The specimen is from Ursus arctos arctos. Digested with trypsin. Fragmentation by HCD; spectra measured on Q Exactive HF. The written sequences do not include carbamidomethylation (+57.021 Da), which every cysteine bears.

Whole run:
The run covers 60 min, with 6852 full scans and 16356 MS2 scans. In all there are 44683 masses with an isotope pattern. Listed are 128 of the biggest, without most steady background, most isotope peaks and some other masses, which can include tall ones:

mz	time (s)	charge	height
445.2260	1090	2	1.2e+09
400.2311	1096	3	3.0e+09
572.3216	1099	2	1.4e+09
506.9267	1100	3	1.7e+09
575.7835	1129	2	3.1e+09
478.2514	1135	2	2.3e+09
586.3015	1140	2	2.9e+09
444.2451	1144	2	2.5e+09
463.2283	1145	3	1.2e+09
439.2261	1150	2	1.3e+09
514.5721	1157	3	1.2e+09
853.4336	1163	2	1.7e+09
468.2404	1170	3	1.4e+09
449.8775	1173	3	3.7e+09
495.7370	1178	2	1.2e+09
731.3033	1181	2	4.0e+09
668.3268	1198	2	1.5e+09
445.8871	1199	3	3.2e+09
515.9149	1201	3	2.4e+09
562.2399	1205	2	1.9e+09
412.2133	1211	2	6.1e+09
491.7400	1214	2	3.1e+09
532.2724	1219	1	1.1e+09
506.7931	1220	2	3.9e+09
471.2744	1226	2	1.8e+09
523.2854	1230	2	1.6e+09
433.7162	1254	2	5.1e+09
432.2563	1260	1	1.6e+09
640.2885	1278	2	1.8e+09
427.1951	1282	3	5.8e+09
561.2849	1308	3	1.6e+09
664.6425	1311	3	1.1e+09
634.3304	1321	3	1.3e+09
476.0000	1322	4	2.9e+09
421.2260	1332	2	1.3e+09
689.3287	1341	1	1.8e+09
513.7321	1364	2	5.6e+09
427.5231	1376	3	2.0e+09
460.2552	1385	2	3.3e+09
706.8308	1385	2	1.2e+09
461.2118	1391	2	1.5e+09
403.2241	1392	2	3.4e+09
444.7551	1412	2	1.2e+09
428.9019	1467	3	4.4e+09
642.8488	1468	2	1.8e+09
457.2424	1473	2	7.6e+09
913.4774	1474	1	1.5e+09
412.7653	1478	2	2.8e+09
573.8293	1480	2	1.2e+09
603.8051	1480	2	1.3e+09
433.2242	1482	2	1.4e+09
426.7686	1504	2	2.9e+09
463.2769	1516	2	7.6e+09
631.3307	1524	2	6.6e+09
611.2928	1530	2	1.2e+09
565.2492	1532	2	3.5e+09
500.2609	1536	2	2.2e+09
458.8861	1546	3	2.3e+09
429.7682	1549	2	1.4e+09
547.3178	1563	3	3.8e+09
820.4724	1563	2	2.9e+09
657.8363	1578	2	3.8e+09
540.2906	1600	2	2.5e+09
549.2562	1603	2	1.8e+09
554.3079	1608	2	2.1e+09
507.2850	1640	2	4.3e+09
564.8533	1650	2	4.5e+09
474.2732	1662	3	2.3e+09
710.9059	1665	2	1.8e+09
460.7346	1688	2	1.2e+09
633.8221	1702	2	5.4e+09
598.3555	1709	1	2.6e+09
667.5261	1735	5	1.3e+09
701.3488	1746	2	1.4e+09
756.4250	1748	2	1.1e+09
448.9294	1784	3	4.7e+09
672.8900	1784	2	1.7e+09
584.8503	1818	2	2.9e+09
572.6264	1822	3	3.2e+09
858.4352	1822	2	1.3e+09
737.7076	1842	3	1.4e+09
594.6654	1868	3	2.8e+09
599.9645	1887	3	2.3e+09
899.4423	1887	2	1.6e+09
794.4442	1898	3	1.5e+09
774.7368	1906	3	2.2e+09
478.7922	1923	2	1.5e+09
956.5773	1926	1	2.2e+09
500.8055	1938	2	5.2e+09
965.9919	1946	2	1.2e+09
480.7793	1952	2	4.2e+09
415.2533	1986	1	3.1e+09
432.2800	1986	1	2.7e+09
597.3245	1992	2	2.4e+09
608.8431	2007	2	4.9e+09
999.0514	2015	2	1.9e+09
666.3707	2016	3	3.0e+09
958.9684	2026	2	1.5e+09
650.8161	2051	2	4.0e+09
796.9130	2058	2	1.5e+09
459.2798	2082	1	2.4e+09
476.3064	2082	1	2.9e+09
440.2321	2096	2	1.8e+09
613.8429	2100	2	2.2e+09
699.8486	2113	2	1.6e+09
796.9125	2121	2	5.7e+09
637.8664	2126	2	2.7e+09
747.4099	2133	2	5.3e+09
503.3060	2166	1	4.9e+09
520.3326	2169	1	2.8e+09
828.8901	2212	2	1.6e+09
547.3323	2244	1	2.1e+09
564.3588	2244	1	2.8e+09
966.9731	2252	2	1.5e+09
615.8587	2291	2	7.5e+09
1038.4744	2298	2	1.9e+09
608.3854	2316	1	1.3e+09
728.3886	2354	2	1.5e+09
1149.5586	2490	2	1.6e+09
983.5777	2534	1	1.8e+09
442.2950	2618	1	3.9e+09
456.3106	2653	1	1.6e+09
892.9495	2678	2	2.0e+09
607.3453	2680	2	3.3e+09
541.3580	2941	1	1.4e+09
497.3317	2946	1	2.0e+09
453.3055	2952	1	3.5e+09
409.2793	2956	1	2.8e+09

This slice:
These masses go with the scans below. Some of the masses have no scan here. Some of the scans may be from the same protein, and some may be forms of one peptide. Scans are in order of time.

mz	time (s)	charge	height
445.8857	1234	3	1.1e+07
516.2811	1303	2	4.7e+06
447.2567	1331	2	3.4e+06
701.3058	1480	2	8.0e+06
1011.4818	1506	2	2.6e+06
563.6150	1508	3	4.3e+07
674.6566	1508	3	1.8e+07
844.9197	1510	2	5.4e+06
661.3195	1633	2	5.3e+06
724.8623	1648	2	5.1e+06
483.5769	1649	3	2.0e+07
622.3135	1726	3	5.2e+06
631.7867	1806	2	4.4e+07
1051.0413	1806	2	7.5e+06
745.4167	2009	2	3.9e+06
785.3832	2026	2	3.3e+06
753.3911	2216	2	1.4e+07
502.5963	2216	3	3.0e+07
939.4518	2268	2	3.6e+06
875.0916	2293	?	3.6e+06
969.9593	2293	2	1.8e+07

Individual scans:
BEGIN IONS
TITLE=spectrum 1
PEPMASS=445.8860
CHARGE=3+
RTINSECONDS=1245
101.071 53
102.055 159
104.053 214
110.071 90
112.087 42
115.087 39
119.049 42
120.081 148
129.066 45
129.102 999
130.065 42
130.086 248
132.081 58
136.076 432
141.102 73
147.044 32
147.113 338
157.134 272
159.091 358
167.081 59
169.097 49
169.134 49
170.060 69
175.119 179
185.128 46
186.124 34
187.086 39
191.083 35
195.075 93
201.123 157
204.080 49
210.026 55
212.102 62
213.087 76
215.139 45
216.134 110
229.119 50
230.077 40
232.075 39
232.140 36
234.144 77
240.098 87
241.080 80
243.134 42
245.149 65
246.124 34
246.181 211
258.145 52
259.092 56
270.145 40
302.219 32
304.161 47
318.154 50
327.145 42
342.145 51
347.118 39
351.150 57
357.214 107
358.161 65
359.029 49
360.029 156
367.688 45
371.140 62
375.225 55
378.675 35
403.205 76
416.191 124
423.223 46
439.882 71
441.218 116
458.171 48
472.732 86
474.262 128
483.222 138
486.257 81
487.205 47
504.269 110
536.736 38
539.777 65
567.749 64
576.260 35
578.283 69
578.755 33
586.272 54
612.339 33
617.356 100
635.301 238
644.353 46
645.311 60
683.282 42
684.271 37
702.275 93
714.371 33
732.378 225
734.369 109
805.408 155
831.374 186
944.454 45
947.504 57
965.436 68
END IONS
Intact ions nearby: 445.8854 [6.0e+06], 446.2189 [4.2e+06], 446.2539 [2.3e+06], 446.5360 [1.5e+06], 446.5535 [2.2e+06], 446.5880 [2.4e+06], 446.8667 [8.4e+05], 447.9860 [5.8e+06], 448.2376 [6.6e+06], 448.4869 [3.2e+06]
Candidate: ALWCAVGHHER
P(correct): 99%
What each peak is:
102.055	imm. E
110.071	imm. H
112.087	imm. R-NH3
157.134	a2
159.091	imm. W
175.119	y1
185.128	b2
304.161	y2
318.154	y5 2+
367.688	y6 2+
403.205	y7 2+
439.882	precursor-H2O 3+
441.218	y3
483.222	y8 2+
567.749	y9-NH3 2+
576.260	y9 2+
578.283	y4
635.301	y5
734.369	y6
805.408	y7
965.436	y8
Another precursor seems to contribute: QEMSKDLEEVK, charge 3, m/z 445.89; its peaks: y1 147.113, y2 246.181, y3 375.225, y4 504.269, y6 732.378, y8 947.504

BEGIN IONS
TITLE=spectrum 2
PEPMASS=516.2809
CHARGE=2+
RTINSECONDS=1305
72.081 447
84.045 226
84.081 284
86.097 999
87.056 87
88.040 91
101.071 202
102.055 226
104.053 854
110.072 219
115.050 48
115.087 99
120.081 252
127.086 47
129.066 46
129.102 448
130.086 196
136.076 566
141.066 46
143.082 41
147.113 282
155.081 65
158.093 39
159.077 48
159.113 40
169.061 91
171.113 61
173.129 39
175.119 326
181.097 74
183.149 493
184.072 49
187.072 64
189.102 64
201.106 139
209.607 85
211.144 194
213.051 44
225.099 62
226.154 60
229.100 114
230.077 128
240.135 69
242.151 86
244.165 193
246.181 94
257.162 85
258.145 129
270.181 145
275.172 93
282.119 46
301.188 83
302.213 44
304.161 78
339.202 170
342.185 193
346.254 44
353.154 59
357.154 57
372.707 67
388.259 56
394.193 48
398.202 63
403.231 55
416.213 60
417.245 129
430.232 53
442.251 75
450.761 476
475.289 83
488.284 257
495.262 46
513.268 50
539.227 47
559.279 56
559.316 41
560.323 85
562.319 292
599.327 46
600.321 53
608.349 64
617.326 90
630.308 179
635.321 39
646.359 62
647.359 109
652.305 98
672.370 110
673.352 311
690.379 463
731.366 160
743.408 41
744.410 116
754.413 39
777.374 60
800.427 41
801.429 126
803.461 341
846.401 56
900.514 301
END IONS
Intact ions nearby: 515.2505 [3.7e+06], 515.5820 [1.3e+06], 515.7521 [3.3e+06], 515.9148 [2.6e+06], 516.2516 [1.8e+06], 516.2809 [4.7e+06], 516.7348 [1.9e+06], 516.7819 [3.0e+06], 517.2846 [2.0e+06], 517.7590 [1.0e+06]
Candidate: MPIQSSLQK
P(correct): 99%
What each peak is:
84.045	imm. Q-NH3
84.081	imm. K-NH3
86.097	imm. L/I
101.071	imm. Q
104.053	imm. M
129.102	y1-H2O
130.086	y1-NH3
147.113	y1
201.106	a2
229.100	b2
257.162	y2-H2O
258.145	y2-NH3
275.172	y2
339.202	int. PIQ
342.185	b3
388.259	y3
416.213	int. IQSS
442.251	y8-NH3 2+
450.761	y8 2+
475.289	y4
513.268	int. PIQSS
562.319	y5
672.370	y6-H2O
673.352	y6-NH3
690.379	y6
803.461	y7
900.514	y8

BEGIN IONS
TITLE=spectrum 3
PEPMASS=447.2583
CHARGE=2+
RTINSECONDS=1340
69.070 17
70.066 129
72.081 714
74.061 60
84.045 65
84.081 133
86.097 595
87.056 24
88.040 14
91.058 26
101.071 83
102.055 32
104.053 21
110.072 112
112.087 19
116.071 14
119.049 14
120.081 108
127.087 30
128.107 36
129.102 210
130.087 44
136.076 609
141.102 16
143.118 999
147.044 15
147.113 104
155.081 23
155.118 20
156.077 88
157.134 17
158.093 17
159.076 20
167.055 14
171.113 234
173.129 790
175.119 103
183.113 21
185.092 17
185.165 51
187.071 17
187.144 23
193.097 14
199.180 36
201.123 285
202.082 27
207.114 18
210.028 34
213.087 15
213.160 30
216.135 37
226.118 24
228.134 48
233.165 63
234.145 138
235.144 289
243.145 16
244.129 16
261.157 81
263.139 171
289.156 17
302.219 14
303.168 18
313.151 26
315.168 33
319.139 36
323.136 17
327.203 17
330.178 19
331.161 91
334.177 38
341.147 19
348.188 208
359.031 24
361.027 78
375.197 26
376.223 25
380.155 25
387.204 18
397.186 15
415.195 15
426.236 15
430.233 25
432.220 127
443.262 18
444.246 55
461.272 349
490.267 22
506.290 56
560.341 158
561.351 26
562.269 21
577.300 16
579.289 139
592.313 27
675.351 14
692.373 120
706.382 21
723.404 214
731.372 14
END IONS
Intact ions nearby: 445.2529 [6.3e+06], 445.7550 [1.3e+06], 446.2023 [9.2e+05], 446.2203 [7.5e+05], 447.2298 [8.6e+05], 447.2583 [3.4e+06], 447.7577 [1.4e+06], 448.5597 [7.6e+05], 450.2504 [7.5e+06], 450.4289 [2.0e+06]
Candidate: AVYVLNSK
P(correct): 99%
What each peak is:
72.081	imm. V
84.081	imm. K-NH3
86.097	imm. L/I
87.056	imm. N
129.102	y1-H2O
130.087	y1-NH3
136.076	imm. Y
143.118	a2
147.113	y1
171.113	b2
185.165	int. VL-CO
202.082	int. NS
213.160	int. VL
216.135	y2-H2O
228.134	int. LN
234.145	y2
235.144	int. VY-CO
263.139	int. VY
315.168	int. LNS
327.203	int. VLN
330.178	y3-H2O
331.161	y3-NH3
334.177	b3
348.188	y3
376.223	int. YVL
443.262	y4-H2O
444.246	y4-NH3
461.272	y4
490.267	int. YVLN
560.341	y5
706.382	y6-NH3
723.404	y6

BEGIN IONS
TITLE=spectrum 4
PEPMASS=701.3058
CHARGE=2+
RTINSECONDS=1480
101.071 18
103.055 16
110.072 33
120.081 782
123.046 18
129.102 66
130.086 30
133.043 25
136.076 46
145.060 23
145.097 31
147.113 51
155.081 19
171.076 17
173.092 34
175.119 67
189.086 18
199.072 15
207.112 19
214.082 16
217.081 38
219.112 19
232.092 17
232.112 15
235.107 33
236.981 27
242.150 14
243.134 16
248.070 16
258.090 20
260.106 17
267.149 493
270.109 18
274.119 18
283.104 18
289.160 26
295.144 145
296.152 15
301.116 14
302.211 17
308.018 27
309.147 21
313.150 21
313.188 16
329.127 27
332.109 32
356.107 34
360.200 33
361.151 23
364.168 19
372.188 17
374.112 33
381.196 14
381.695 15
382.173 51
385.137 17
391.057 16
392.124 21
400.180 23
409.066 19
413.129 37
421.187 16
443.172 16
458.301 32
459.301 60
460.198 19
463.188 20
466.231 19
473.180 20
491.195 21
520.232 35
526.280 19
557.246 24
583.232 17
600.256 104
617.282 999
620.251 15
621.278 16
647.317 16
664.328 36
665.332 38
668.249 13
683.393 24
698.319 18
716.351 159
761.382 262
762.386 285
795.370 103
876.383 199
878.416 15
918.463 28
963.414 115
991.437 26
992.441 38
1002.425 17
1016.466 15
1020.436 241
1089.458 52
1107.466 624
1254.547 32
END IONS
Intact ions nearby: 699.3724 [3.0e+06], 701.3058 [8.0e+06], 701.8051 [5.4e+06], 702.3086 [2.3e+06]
Candidate: FFSGSCVPCANR
P(correct): 99%
What each peak is:
120.081	imm. F
133.043	imm. C(cam)
145.060	int. SG
175.119	y1
207.112	int. FS-CO
214.082	int. SGS-H2O
232.092	int. SGS
232.112	int. CV-CO
235.107	int. FS
248.070	int. SC
258.090	int. PC
260.106	int. CV
267.149	a2
289.160	y2
295.144	b2
329.127	int. PCA
360.200	y3
364.168	b3-H2O
382.173	b3
392.124	int. SGSC
421.187	b4-H2O
443.172	int. PCAN
520.232	y4
600.256	y5-NH3
617.282	y5
668.249	b6-H2O
716.351	y6
876.383	y7
963.414	y8
1002.425	y9-H2O
1020.436	y9
1089.458	y10-H2O
1107.466	y10

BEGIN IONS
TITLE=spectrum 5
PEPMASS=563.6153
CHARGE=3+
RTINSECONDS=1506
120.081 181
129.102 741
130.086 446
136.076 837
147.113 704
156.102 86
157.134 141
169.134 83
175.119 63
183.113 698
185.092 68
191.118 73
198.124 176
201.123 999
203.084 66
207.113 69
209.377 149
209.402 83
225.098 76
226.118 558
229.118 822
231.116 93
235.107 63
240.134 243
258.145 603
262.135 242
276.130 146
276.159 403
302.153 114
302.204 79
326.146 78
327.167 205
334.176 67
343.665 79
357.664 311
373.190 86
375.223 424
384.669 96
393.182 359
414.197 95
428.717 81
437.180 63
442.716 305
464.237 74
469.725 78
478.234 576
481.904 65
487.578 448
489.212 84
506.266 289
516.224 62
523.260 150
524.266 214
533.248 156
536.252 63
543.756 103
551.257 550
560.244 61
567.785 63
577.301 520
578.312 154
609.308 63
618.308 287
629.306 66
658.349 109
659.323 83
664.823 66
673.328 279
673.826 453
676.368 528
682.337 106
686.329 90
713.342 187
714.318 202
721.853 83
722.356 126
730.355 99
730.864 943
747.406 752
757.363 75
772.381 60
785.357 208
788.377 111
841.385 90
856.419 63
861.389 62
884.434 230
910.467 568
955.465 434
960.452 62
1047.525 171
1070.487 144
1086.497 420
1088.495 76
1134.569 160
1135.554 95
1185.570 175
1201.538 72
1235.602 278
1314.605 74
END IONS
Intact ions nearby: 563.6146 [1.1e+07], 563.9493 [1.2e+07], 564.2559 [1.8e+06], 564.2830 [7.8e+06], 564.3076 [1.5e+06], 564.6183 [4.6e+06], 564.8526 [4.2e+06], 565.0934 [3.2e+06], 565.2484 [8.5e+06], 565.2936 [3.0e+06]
Candidate: IDPQTSHYAVAMVEK
P(correct): 99%
What each peak is:
129.102	y1-H2O
130.086	y1-NH3
136.076	imm. Y
147.113	y1
198.124	int. PQ-CO
201.123	a2
203.084	int. AM
207.113	int. YA-CO
225.098	int. SH
226.118	int. PQ
229.118	b2
231.116	int. MV
235.107	int. YA
258.145	y2-H2O
302.153	int. VAM
326.146	int. TSH
327.167	int. PQT
334.176	int. YAV
373.190	int. AVAM
375.223	y3
414.197	int. PQTS
487.578	y13 3+
489.212	int. TSHY
506.266	y4
524.266	y9 2+
551.257	int. PQTSH
567.785	y10 2+
577.301	y5
609.308	y11-H2O 2+
618.308	y11 2+
673.328	y12-H2O 2+
673.826	y12-NH3 2+
676.368	y6
682.337	y12 2+
714.318	int. PQTSHY
721.853	y13-H2O 2+
722.356	y13-NH3 2+
730.864	y13 2+
747.406	y7
788.377	y14 2+
910.467	y8
1047.525	y9
1134.569	y10
1235.602	y11
1314.605	b12

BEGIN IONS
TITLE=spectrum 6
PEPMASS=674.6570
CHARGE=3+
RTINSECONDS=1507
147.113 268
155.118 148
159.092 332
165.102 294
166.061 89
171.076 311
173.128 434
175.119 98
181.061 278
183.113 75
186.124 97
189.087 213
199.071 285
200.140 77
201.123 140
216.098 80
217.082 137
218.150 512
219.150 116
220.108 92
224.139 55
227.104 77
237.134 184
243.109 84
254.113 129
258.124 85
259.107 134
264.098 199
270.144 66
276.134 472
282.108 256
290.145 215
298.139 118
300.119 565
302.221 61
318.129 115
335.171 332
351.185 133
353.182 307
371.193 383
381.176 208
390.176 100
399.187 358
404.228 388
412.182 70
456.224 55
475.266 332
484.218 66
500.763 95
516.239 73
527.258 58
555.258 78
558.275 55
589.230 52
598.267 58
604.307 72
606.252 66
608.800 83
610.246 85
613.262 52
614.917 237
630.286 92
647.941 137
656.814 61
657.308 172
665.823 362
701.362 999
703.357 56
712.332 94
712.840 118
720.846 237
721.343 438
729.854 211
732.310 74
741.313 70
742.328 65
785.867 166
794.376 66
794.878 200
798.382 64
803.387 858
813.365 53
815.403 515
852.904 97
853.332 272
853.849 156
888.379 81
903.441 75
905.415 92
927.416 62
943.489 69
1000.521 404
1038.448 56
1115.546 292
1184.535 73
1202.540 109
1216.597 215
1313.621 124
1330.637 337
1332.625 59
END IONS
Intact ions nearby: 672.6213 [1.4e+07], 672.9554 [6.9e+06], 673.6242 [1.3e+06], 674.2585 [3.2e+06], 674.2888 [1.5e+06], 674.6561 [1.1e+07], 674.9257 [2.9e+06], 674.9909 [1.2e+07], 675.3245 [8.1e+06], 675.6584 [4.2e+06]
Candidate: ESTVFQNTDGKNPEAWAK
P(correct): 99%
What each peak is:
147.113	y1
159.092	imm. W
186.124	int. GK
189.087	a2
199.071	b2-H2O
200.140	y2-H2O
201.123	y2-NH3
216.098	int. NT
217.082	b2
218.150	y2
227.104	int. PE
243.109	int. QN
258.124	int. AW
276.134	int. FQ
298.139	int. PEA
300.119	b3-H2O
318.129	b3
351.185	y6 2+
390.176	int. FQN
399.187	b4-H2O
404.228	y3
412.182	int. NPEA
475.266	y4
484.218	int. PEAW
500.763	y9 2+
555.258	int. PEAWA
558.275	y10 2+
604.307	y5
608.800	y11 2+
656.814	y12-H2O 2+
657.308	y12-NH3 2+
665.823	y12 2+
701.362	y6
720.846	y13-H2O 2+
721.343	y13-NH3 2+
729.854	y13 2+
794.376	y14-H2O 2+
794.878	y14-NH3 2+
798.382	y7-NH3
803.387	y14 2+
815.403	y7
903.441	y16 2+
1000.521	y9
1115.546	y10
1216.597	y11
1313.621	y12-NH3
1330.637	y12

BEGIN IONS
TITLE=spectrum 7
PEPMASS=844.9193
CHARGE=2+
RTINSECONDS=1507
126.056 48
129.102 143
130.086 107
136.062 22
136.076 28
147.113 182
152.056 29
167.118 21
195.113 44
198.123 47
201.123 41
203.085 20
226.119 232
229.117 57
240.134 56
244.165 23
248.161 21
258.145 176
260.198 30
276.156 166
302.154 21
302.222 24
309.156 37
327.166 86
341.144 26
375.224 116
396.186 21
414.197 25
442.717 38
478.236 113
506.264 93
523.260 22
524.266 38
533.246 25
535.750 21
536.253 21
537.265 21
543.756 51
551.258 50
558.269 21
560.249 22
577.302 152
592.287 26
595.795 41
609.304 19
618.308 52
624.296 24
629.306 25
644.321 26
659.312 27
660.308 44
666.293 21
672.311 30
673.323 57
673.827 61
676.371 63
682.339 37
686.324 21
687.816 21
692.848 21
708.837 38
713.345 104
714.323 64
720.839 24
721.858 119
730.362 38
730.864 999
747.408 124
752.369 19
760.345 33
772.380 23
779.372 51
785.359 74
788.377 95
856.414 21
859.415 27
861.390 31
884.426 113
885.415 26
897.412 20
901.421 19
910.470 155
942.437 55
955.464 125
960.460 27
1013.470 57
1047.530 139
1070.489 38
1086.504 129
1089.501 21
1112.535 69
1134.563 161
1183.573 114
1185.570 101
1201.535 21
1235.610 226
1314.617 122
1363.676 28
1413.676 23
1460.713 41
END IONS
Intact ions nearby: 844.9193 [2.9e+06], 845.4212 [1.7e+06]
Same neutral mass as scan 5, in a different charge state and at about the same time. The peaks in common include that scan's y9, y9 2+, y10, y11, y11 2+, y12 2+, y13 2+ and y14 2+.
Candidate: IDPQTSHYAVAMVEK
P(correct): 99%
What each peak is:
129.102	y1-H2O
130.086	y1-NH3
136.076	imm. Y
147.113	y1
198.123	int. PQ-CO
201.123	a2
203.085	int. AM
226.119	int. PQ
229.117	b2
258.145	y2-H2O
276.156	y2
302.154	int. VAM
309.156	int. PQT-H2O
327.166	int. PQT
341.144	int. DPQ
375.224	y3
414.197	int. PQTS
506.264	y4
524.266	y9 2+
537.265	b5-H2O
551.258	int. PQTSH
577.302	y5
592.287	b11 2+
609.304	y11-H2O 2+
618.308	y11 2+
624.296	b6-H2O
673.827	y12-NH3 2+
676.371	y6
682.339	y12 2+
714.323	int. PQTSHY
721.858	y13-H2O 2+
730.864	y13 2+
747.408	y7
779.372	b7
788.377	y14 2+
910.470	y8
942.437	b8
1013.470	b9
1047.530	y9
1112.535	b10
1134.563	y10
1183.573	b11
1235.610	y11
1314.617	b12
1363.676	y12
1413.676	b13
1460.713	y13

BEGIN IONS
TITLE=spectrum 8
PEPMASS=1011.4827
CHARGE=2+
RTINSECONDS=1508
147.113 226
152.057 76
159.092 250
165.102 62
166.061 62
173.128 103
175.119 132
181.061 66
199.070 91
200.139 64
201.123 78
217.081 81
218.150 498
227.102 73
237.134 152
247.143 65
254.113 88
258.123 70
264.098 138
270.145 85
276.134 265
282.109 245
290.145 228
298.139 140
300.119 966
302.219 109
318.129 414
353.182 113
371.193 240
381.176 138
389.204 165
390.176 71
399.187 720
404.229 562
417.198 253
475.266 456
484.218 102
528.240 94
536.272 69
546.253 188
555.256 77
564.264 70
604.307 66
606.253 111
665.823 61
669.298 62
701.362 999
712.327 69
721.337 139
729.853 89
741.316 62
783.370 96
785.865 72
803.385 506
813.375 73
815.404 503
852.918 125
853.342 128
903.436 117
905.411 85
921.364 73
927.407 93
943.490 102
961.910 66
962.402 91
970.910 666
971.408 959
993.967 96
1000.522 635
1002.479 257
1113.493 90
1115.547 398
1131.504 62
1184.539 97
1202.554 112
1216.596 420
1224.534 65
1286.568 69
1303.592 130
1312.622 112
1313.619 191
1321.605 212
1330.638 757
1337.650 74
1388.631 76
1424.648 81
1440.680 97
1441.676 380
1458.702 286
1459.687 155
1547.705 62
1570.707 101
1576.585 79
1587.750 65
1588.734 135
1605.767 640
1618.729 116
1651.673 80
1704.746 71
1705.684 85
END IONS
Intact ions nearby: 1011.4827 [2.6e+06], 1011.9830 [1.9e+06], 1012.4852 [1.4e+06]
Same neutral mass as scan 6, at another charge and at about the same time. Shared peaks include that scan's y9, y10, y11, y12, y12 2+, y13 2+, y14 2+ and y16 2+.
Candidate: ESTVFQNTDGKNPEAWAK
P(correct): 99%
What each peak is:
147.113	y1
159.092	imm. W
199.070	b2-H2O
200.139	y2-H2O
201.123	y2-NH3
217.081	b2
218.150	y2
227.102	int. PE
247.143	int. VF
258.123	int. AW
276.134	int. FQ
298.139	int. PEA
300.119	b3-H2O
318.129	b3
389.204	a4
390.176	int. FQN
399.187	b4-H2O
404.229	y3
417.198	b4
475.266	y4
484.218	int. PEAW
536.272	a5
546.253	b5-H2O
555.256	int. PEAWA
564.264	b5
604.307	y5
665.823	y12 2+
701.362	y6
721.337	y13-NH3 2+
729.853	y13 2+
803.385	y14 2+
815.404	y7
852.918	y15 2+
903.436	y16 2+
943.490	y8
1000.522	y9
1002.479	precursor-H2O 2+
1115.547	y10
1216.596	y11
1303.592	b12-H2O
1312.622	y12-H2O
1313.619	y12-NH3
1321.605	b12
1330.638	y12
1440.680	y13-H2O
1441.676	y13-NH3
1458.702	y13
1547.705	b14
1587.750	y14-H2O
1588.734	y14-NH3
1605.767	y14
1618.729	b15

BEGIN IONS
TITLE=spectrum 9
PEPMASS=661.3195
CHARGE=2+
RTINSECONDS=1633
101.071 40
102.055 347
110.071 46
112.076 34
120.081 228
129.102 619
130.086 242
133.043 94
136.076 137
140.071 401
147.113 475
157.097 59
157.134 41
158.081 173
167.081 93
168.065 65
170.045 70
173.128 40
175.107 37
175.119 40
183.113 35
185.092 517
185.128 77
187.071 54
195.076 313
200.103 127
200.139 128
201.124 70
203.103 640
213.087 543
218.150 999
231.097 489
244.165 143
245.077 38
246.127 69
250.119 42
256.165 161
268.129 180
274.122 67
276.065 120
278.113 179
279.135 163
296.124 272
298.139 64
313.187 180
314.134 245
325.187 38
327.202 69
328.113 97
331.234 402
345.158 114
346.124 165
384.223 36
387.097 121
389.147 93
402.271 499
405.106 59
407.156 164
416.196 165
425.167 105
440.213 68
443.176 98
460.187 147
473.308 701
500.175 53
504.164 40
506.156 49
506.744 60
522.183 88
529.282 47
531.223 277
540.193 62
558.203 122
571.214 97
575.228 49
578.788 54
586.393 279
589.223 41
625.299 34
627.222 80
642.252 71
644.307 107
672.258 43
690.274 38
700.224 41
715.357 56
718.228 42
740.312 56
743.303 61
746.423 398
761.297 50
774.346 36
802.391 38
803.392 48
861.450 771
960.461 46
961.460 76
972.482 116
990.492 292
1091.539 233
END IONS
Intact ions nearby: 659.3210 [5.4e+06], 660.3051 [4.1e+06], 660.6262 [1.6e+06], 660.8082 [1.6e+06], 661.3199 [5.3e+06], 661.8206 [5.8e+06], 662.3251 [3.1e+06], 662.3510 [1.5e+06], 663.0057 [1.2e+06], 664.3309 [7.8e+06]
Candidate: ETTEDCIAAIAK
P(correct): 99%
What each peak is:
102.055	a1
129.102	y1-H2O
130.086	y1-NH3
133.043	imm. C(cam)
147.113	y1
157.134	int. IA-CO
185.128	int. IA
200.139	y2-H2O
201.124	y2-NH3
203.103	a2
213.087	b2-H2O
218.150	y2
231.097	b2
245.077	int. ED
246.127	int. CI-CO
256.165	int. IAA
274.122	int. CI
276.065	int. DC
314.134	b3-H2O
327.202	int. AAIA
328.113	int. TED-H2O
331.234	y3
345.158	int. CIA
346.124	int. TED
387.097	int. EDC-H2O
389.147	int. DCI
402.271	y4
405.106	int. EDC
416.196	int. CIAA
443.176	b4-H2O
460.187	int. DCIA
473.308	y5
506.156	int. TEDC
558.203	b5-H2O
586.393	y6
718.228	b6-H2O
746.423	y7
861.450	y8
972.482	y9-H2O
990.492	y9
1091.539	y10

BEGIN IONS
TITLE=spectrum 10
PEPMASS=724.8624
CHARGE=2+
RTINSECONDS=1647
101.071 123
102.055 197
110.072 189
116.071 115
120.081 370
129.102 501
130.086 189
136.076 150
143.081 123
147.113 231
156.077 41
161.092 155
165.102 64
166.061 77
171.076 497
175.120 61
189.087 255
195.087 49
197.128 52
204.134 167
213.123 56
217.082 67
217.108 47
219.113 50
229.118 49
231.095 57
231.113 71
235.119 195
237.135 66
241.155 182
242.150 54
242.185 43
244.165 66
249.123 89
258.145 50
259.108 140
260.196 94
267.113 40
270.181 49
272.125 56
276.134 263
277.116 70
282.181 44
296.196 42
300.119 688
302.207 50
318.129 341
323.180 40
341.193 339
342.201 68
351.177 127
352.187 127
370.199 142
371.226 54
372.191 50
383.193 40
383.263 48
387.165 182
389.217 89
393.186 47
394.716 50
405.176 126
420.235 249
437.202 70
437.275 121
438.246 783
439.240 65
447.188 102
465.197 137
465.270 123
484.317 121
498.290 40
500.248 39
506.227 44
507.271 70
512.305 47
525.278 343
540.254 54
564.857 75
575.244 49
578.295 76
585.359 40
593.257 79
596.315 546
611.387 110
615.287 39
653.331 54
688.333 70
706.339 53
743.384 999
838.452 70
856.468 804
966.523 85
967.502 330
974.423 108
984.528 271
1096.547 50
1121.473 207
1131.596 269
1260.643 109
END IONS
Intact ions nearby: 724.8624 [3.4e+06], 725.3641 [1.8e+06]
Candidate: STEFQLFASPHGK
P(correct): 99%
What each peak is:
101.071	imm. Q
102.055	imm. E
110.072	imm. H
120.081	imm. F
129.102	y1-H2O
130.086	y1-NH3
147.113	y1
161.092	a2
171.076	b2-H2O
189.087	b2
195.087	int. HG
204.134	y2
219.113	int. FA
235.119	int. PH
242.150	int. QL
249.123	int. EF-CO
259.108	int. EF-H2O
276.134	int. FQ
277.116	int. EF
300.119	b3-H2O
318.129	b3
323.180	y3-H2O
341.193	y3
372.191	y7 2+
387.165	int. EFQ-H2O
389.217	int. FQL
393.186	int. ASPH
405.176	int. EFQ
420.235	y4-H2O
437.202	a4
438.246	y4
447.188	b4-H2O
465.197	b4
506.227	int. TEFQ
507.271	y5-H2O
525.278	y5
575.244	b5-H2O
593.257	b5
596.315	y6
688.333	b6-H2O
706.339	b6
743.384	y7
838.452	y8-H2O
856.468	y8
966.523	y9-H2O
967.502	y9-NH3
984.528	y9
1131.596	y10
1260.643	y11

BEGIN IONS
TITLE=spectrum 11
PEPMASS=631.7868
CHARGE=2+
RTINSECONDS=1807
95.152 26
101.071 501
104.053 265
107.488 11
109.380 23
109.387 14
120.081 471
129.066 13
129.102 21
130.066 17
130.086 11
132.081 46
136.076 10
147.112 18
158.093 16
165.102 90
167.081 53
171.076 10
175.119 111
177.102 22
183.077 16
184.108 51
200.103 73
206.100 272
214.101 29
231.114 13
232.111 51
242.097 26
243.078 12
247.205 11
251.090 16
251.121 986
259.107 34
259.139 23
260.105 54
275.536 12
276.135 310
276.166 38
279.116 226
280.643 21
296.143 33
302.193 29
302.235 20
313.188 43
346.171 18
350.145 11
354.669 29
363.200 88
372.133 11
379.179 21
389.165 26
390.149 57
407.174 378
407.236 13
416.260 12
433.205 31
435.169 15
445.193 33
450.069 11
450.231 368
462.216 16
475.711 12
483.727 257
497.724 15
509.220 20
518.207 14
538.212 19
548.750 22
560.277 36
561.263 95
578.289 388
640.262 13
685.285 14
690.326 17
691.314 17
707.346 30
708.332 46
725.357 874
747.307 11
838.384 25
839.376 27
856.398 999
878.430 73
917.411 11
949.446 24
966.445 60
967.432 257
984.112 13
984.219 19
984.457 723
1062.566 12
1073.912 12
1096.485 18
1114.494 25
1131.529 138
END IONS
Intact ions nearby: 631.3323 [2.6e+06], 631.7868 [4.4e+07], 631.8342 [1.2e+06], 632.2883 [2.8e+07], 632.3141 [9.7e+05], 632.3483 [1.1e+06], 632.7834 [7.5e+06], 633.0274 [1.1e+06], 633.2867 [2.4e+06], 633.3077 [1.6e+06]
Candidate: MFQMFQSSTR
P(correct): 99%
What each peak is:
101.071	imm. Q
104.053	imm. M
120.081	imm. F
158.093	y1-NH3
175.119	y1
232.111	int. QM-CO
251.121	a2
259.139	y2-NH3
260.105	int. QM
276.135	int. FQ
276.166	y2
279.116	b2
280.643	y5-H2O 2+
346.171	y3-NH3
354.669	y6-NH3 2+
363.200	y3
379.179	a3
389.165	b3-H2O
390.149	b3-NH3
407.174	b3
433.205	y4-NH3
450.231	y4
483.727	y8-H2O 2+
538.212	b4
560.277	y5-H2O
561.263	y5-NH3
578.289	y5
685.285	b5
707.346	y6-H2O
708.332	y6-NH3
725.357	y6
838.384	y7-H2O
839.376	y7-NH3
856.398	y7
966.445	y8-H2O
967.432	y8-NH3
984.457	y8
1114.494	y9-NH3
1131.529	y9

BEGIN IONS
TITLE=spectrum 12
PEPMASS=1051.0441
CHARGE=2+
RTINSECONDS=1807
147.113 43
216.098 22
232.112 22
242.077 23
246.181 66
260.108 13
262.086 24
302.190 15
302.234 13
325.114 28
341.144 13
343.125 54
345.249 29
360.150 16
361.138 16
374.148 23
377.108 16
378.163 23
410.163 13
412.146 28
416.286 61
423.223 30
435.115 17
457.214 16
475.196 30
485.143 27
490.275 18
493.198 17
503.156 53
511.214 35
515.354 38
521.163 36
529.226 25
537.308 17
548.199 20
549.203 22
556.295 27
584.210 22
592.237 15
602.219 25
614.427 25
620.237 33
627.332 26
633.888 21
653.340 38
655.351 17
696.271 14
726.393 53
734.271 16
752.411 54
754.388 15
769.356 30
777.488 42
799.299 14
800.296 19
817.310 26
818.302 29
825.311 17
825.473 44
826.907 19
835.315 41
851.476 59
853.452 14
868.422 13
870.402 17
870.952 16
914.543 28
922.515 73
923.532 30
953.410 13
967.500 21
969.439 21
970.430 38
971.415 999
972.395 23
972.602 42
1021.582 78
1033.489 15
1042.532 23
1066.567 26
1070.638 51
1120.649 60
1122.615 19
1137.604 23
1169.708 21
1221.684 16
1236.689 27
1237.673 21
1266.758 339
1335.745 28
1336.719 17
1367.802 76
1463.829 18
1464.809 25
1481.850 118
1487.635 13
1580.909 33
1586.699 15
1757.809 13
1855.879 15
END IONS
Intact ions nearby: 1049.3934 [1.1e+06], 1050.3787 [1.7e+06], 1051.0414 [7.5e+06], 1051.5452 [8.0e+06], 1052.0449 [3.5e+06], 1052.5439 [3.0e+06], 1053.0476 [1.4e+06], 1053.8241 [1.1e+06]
Candidate: DGSTCVNTPVVGHYVVAVVK
P(correct): 99%
What each peak is:
147.113	y1
242.077	b3-H2O
246.181	y2
343.125	b4-H2O
345.249	y3
361.138	b4
374.148	int. CVN
416.286	y4
475.196	int. TCVN
490.275	int. PVVGH
503.156	b5-H2O
515.354	y5
521.163	b5
592.237	a6
602.219	b6-H2O
614.427	y6
620.237	b6
633.888	y12 2+
653.340	int. PVVGHY
734.271	b7
777.488	y7
817.310	b8-H2O
818.302	b8-NH3
835.315	b8
870.402	b17-NH3 2+
914.543	y8
1042.532	precursor-NH3 2+
1070.638	y10
1169.708	y11
1266.758	y12
1367.802	y13
1463.829	y14-H2O
1464.809	y14-NH3
1481.850	y14
1487.635	b14
1580.909	y15
1586.699	b15
1855.879	b18

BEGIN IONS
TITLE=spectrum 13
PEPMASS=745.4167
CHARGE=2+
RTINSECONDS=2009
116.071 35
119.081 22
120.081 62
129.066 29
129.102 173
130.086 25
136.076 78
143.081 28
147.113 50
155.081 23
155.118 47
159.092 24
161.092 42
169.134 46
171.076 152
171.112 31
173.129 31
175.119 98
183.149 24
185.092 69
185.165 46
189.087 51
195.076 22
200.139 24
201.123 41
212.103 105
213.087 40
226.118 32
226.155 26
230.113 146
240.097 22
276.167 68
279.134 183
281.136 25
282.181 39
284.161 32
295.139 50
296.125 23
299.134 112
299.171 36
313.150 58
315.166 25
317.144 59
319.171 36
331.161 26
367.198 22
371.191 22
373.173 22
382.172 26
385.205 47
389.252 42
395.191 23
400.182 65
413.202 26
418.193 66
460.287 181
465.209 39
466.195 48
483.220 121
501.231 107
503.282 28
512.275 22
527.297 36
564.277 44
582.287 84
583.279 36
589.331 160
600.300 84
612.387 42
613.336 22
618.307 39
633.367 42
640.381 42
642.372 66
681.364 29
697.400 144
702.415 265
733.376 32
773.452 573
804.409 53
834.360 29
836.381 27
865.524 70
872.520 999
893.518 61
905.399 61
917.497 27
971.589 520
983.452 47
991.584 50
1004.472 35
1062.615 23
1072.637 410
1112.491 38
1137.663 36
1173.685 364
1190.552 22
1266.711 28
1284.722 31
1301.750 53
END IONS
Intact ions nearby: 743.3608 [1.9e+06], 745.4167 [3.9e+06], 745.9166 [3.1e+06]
Candidate: STQTTVVALEALTR
P(correct): 99%
What each peak is:
161.092	a2
171.076	b2-H2O
171.112	int. VA
173.129	int. TV-CO
175.119	y1
189.087	b2
201.123	int. TV
212.103	int. TQ-H2O
230.113	int. TQ
276.167	y2
299.134	b3-H2O
313.150	int. TQT-H2O
317.144	b3
331.161	int. TQT
389.252	y3
400.182	b4-H2O
418.193	b4
460.287	y4
501.231	b5-H2O
589.331	y5
600.300	b6-H2O
618.307	b6
642.372	y12-H2O 2+
702.415	y6
773.452	y7
872.520	y8
971.589	y9
1072.637	y10
1173.685	y11
1284.722	y12-NH3
1301.750	y12

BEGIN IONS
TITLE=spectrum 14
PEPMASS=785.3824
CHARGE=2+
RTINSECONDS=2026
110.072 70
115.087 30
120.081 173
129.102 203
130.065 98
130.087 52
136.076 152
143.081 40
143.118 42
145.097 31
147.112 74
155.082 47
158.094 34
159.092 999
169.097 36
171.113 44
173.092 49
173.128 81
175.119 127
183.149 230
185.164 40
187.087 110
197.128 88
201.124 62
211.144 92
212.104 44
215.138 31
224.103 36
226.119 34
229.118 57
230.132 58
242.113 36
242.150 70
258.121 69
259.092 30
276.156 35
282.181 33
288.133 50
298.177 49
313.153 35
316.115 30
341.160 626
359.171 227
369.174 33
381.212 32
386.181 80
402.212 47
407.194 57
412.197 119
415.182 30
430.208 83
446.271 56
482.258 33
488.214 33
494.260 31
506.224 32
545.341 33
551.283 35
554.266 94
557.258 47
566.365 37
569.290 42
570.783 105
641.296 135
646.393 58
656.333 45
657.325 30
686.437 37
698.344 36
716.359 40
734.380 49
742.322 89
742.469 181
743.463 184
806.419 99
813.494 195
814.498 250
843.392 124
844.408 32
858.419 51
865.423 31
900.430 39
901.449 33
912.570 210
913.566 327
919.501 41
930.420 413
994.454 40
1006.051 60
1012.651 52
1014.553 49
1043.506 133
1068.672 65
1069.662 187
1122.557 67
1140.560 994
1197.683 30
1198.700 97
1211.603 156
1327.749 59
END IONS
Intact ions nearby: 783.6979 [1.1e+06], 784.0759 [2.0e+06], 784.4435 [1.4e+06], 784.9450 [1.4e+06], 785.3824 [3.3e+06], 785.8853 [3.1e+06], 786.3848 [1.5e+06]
Candidate: ATWAPISTTSFMEK
P(correct): 99%
What each peak is:
120.081	imm. F
129.102	y1-H2O
130.087	y1-NH3
145.097	a2
147.112	y1
155.082	b2-H2O
159.092	imm. W
169.097	int. AP
173.092	b2
173.128	int. IS-CO
183.149	int. PI-CO
201.124	int. IS
211.144	int. PI
276.156	y2
282.181	int. API
288.133	int. TW
298.177	int. PIS
341.160	b3-H2O
359.171	b3
402.212	a4
407.194	y3
412.197	b4-H2O
430.208	b4
554.266	y4
570.783	y10 2+
641.296	y5
843.392	y7
930.420	y8
1043.506	y9
1122.557	y10-H2O
1140.560	y10
1211.603	y11

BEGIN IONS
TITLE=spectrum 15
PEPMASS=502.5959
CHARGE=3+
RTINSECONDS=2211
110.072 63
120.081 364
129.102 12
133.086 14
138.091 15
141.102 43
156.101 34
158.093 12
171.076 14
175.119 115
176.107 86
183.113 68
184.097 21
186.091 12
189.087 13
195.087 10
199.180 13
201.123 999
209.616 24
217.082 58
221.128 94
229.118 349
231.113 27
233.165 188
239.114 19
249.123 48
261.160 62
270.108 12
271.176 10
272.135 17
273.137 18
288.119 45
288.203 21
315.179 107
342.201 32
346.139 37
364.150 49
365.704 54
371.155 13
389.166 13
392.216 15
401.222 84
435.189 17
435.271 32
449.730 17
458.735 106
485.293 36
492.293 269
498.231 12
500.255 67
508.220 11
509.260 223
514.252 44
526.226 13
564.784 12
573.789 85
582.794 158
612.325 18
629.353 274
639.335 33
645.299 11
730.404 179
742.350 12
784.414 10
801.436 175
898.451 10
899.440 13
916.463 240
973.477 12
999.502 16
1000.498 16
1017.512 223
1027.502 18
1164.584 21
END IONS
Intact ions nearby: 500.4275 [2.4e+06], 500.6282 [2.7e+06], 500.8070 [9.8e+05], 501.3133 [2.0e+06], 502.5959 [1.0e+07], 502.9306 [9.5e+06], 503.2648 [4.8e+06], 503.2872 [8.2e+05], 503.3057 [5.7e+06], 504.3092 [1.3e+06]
Candidate: DLLFTDATHGFLR
P(correct): 99%
What each peak is:
110.072	imm. H
120.081	imm. F
158.093	y1-NH3
175.119	y1
189.087	int. TD-CO
195.087	int. HG
201.123	a2
217.082	int. TD
221.128	int. FT-CO
229.118	b2
231.113	int. FT-H2O
233.165	int. LF-CO
239.114	int. TH
249.123	int. FT
261.160	int. LF
270.108	int. TDA-H2O
271.176	y2-NH3
288.119	int. TDA
288.203	y2
315.179	y5 2+
342.201	b3
346.139	int. FTD-H2O
364.150	int. FTD
365.704	y6 2+
389.166	int. TDAT
392.216	y7-H2O 2+
401.222	y7 2+
435.189	int. FTDA
435.271	y3
449.730	y8-H2O 2+
458.735	y8 2+
492.293	y4
500.255	y9-H2O 2+
509.260	y9 2+
573.789	y10-H2O 2+
582.794	y10 2+
612.325	y5-NH3
629.353	y5
639.335	y11 2+
730.404	y6
784.414	y7-NH3
801.436	y7
898.451	y8-H2O
899.440	y8-NH3
916.463	y8
999.502	y9-H2O
1000.498	y9-H2O iso1
1017.512	y9
1164.584	y10

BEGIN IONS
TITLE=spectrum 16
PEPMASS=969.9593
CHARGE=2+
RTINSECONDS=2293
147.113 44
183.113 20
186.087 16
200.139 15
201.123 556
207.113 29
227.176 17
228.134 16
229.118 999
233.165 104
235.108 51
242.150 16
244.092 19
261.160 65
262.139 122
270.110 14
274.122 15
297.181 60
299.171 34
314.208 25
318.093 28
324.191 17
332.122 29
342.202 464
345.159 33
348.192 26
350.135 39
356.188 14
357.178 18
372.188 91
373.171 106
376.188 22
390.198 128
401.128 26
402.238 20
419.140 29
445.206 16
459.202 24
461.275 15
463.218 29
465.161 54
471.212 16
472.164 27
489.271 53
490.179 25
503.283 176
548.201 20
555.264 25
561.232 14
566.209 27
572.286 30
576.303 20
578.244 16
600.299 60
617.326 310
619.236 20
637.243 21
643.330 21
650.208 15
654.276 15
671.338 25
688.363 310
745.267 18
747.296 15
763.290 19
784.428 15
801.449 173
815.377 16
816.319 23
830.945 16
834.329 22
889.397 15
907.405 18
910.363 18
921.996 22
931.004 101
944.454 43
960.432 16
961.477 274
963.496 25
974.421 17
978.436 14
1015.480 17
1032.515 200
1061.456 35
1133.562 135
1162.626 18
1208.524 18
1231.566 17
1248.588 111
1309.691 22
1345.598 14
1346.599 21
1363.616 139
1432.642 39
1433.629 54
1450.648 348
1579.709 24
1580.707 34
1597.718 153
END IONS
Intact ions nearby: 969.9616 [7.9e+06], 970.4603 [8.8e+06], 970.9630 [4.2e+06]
Candidate: DLLFSDDTACLANLQDK
P(correct): 99%
What each peak is:
147.113	y1
186.087	int. AN
200.139	int. NL-CO
201.123	a2
207.113	int. FS-CO
227.176	int. LL
228.134	int. NL
229.118	b2
233.165	int. LF-CO
235.108	int. FS
242.150	int. LQ
244.092	int. QD
261.160	int. LF
262.139	y2
274.122	int. CL
299.171	int. LAN
314.208	a3
318.093	int. SDD
324.191	b3-H2O
332.122	int. FSD-H2O
342.202	b3
345.159	int. ACL
348.192	int. LFS
350.135	int. FSD
357.178	int. LQD
372.188	y3-H2O
373.171	y3-NH3
390.198	y3
419.140	int. SDDT
459.202	int. CLAN
461.275	a4
463.218	int. LFSD
465.161	int. FSDD
489.271	b4
503.283	y4
576.303	b5
600.299	y5-NH3
617.326	y5
671.338	y6-NH3
688.363	y6
784.428	y7-NH3
801.449	y7
889.397	b8-H2O
907.405	b8
944.454	y8-NH3
960.432	b9-H2O
961.477	y8
978.436	b9
1015.480	y9-NH3
1032.515	y9
1133.562	y10
1231.566	y11-NH3
1248.588	y11
1345.598	y12-H2O
1346.599	y12-NH3
1363.616	y12
1432.642	y13-H2O
1433.629	y13-NH3
1450.648	y13
1579.709	y14-H2O
1580.707	y14-H2O iso1
1597.718	y14

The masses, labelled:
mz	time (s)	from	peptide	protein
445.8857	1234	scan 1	ALWCAVGHHER	Inhibitor of carbonic anhydrase isoform X1 (A0A384DI55)
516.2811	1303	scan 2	MPIQSSLQK	Complement C3-like (A0A452VMC9)
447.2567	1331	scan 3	AVYVLNSK	Complement C3-like (A0A452VMC9)
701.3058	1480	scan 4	FFSGSCVPCANR	Inhibitor of carbonic anhydrase isoform X1 (A0A384DI55)
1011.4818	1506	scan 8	ESTVFQNTDGKNPEAWAK	Inhibitor of carbonic anhydrase isoform X1 (A0A384DI55)
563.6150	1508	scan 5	IDPQTSHYAVAMVEK	Inhibitor of carbonic anhydrase isoform X1 (A0A384DI55)
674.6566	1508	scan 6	ESTVFQNTDGKNPEAWAK	Inhibitor of carbonic anhydrase isoform X1 (A0A384DI55)
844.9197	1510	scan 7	IDPQTSHYAVAMVEK	Inhibitor of carbonic anhydrase isoform X1 (A0A384DI55)
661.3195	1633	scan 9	ETTEDCIAAIAK	Inhibitor of carbonic anhydrase isoform X1 (A0A384DI55)
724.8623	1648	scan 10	STEFQLFASPHGK	Inhibitor of carbonic anhydrase isoform X1 (A0A384DI55)
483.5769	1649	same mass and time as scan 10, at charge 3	STEFQLFASPHGK	Inhibitor of carbonic anhydrase isoform X1 (A0A384DI55)
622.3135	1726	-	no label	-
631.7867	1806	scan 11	MFQMFQSSTR	Inhibitor of carbonic anhydrase isoform X1 (A0A384DI55)
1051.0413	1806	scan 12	DGSTCVNTPVVGHYVVAVVK	Inhibitor of carbonic anhydrase isoform X1 (A0A384DI55)
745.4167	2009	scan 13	STQTTVVALEALTR	Complement C3-like (A0A452VMC9)
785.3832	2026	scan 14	ATWAPISTTSFMEK	Complement C3-like (A0A452VMC9)
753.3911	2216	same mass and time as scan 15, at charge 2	DLLFTDATHGFLR	Inhibitor of carbonic anhydrase isoform X1 (A0A384DI55)
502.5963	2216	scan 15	DLLFTDATHGFLR	Inhibitor of carbonic anhydrase isoform X1 (A0A384DI55)
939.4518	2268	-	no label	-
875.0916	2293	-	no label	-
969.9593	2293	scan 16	DLLFSDDTACLANLQDK	Inhibitor of carbonic anhydrase isoform X1 (A0A384DI55)

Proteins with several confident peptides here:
- Scans 1, 4, 5, 6, 7, 8, 9, 10, 11, 12, 15 and 16: 10 peptides of Inhibitor of carbonic anhydrase isoform X1 (LOC103678998, A0A384DI55, Ursus maritimus). These scans cover residues 108-122, 171-182, 302-327, 359-369, 389-400, 433-452, 556-573 and 638-664 of its 699 residues.
- Scans 2, 3, 13 and 14: 4 peptides of Complement C3-like (LOC103678737, A0A452VMC9, Ursus maritimus). These scans cover residues 113-126, 286-294, 597-604 and 1269-1282 of its 1662 residues.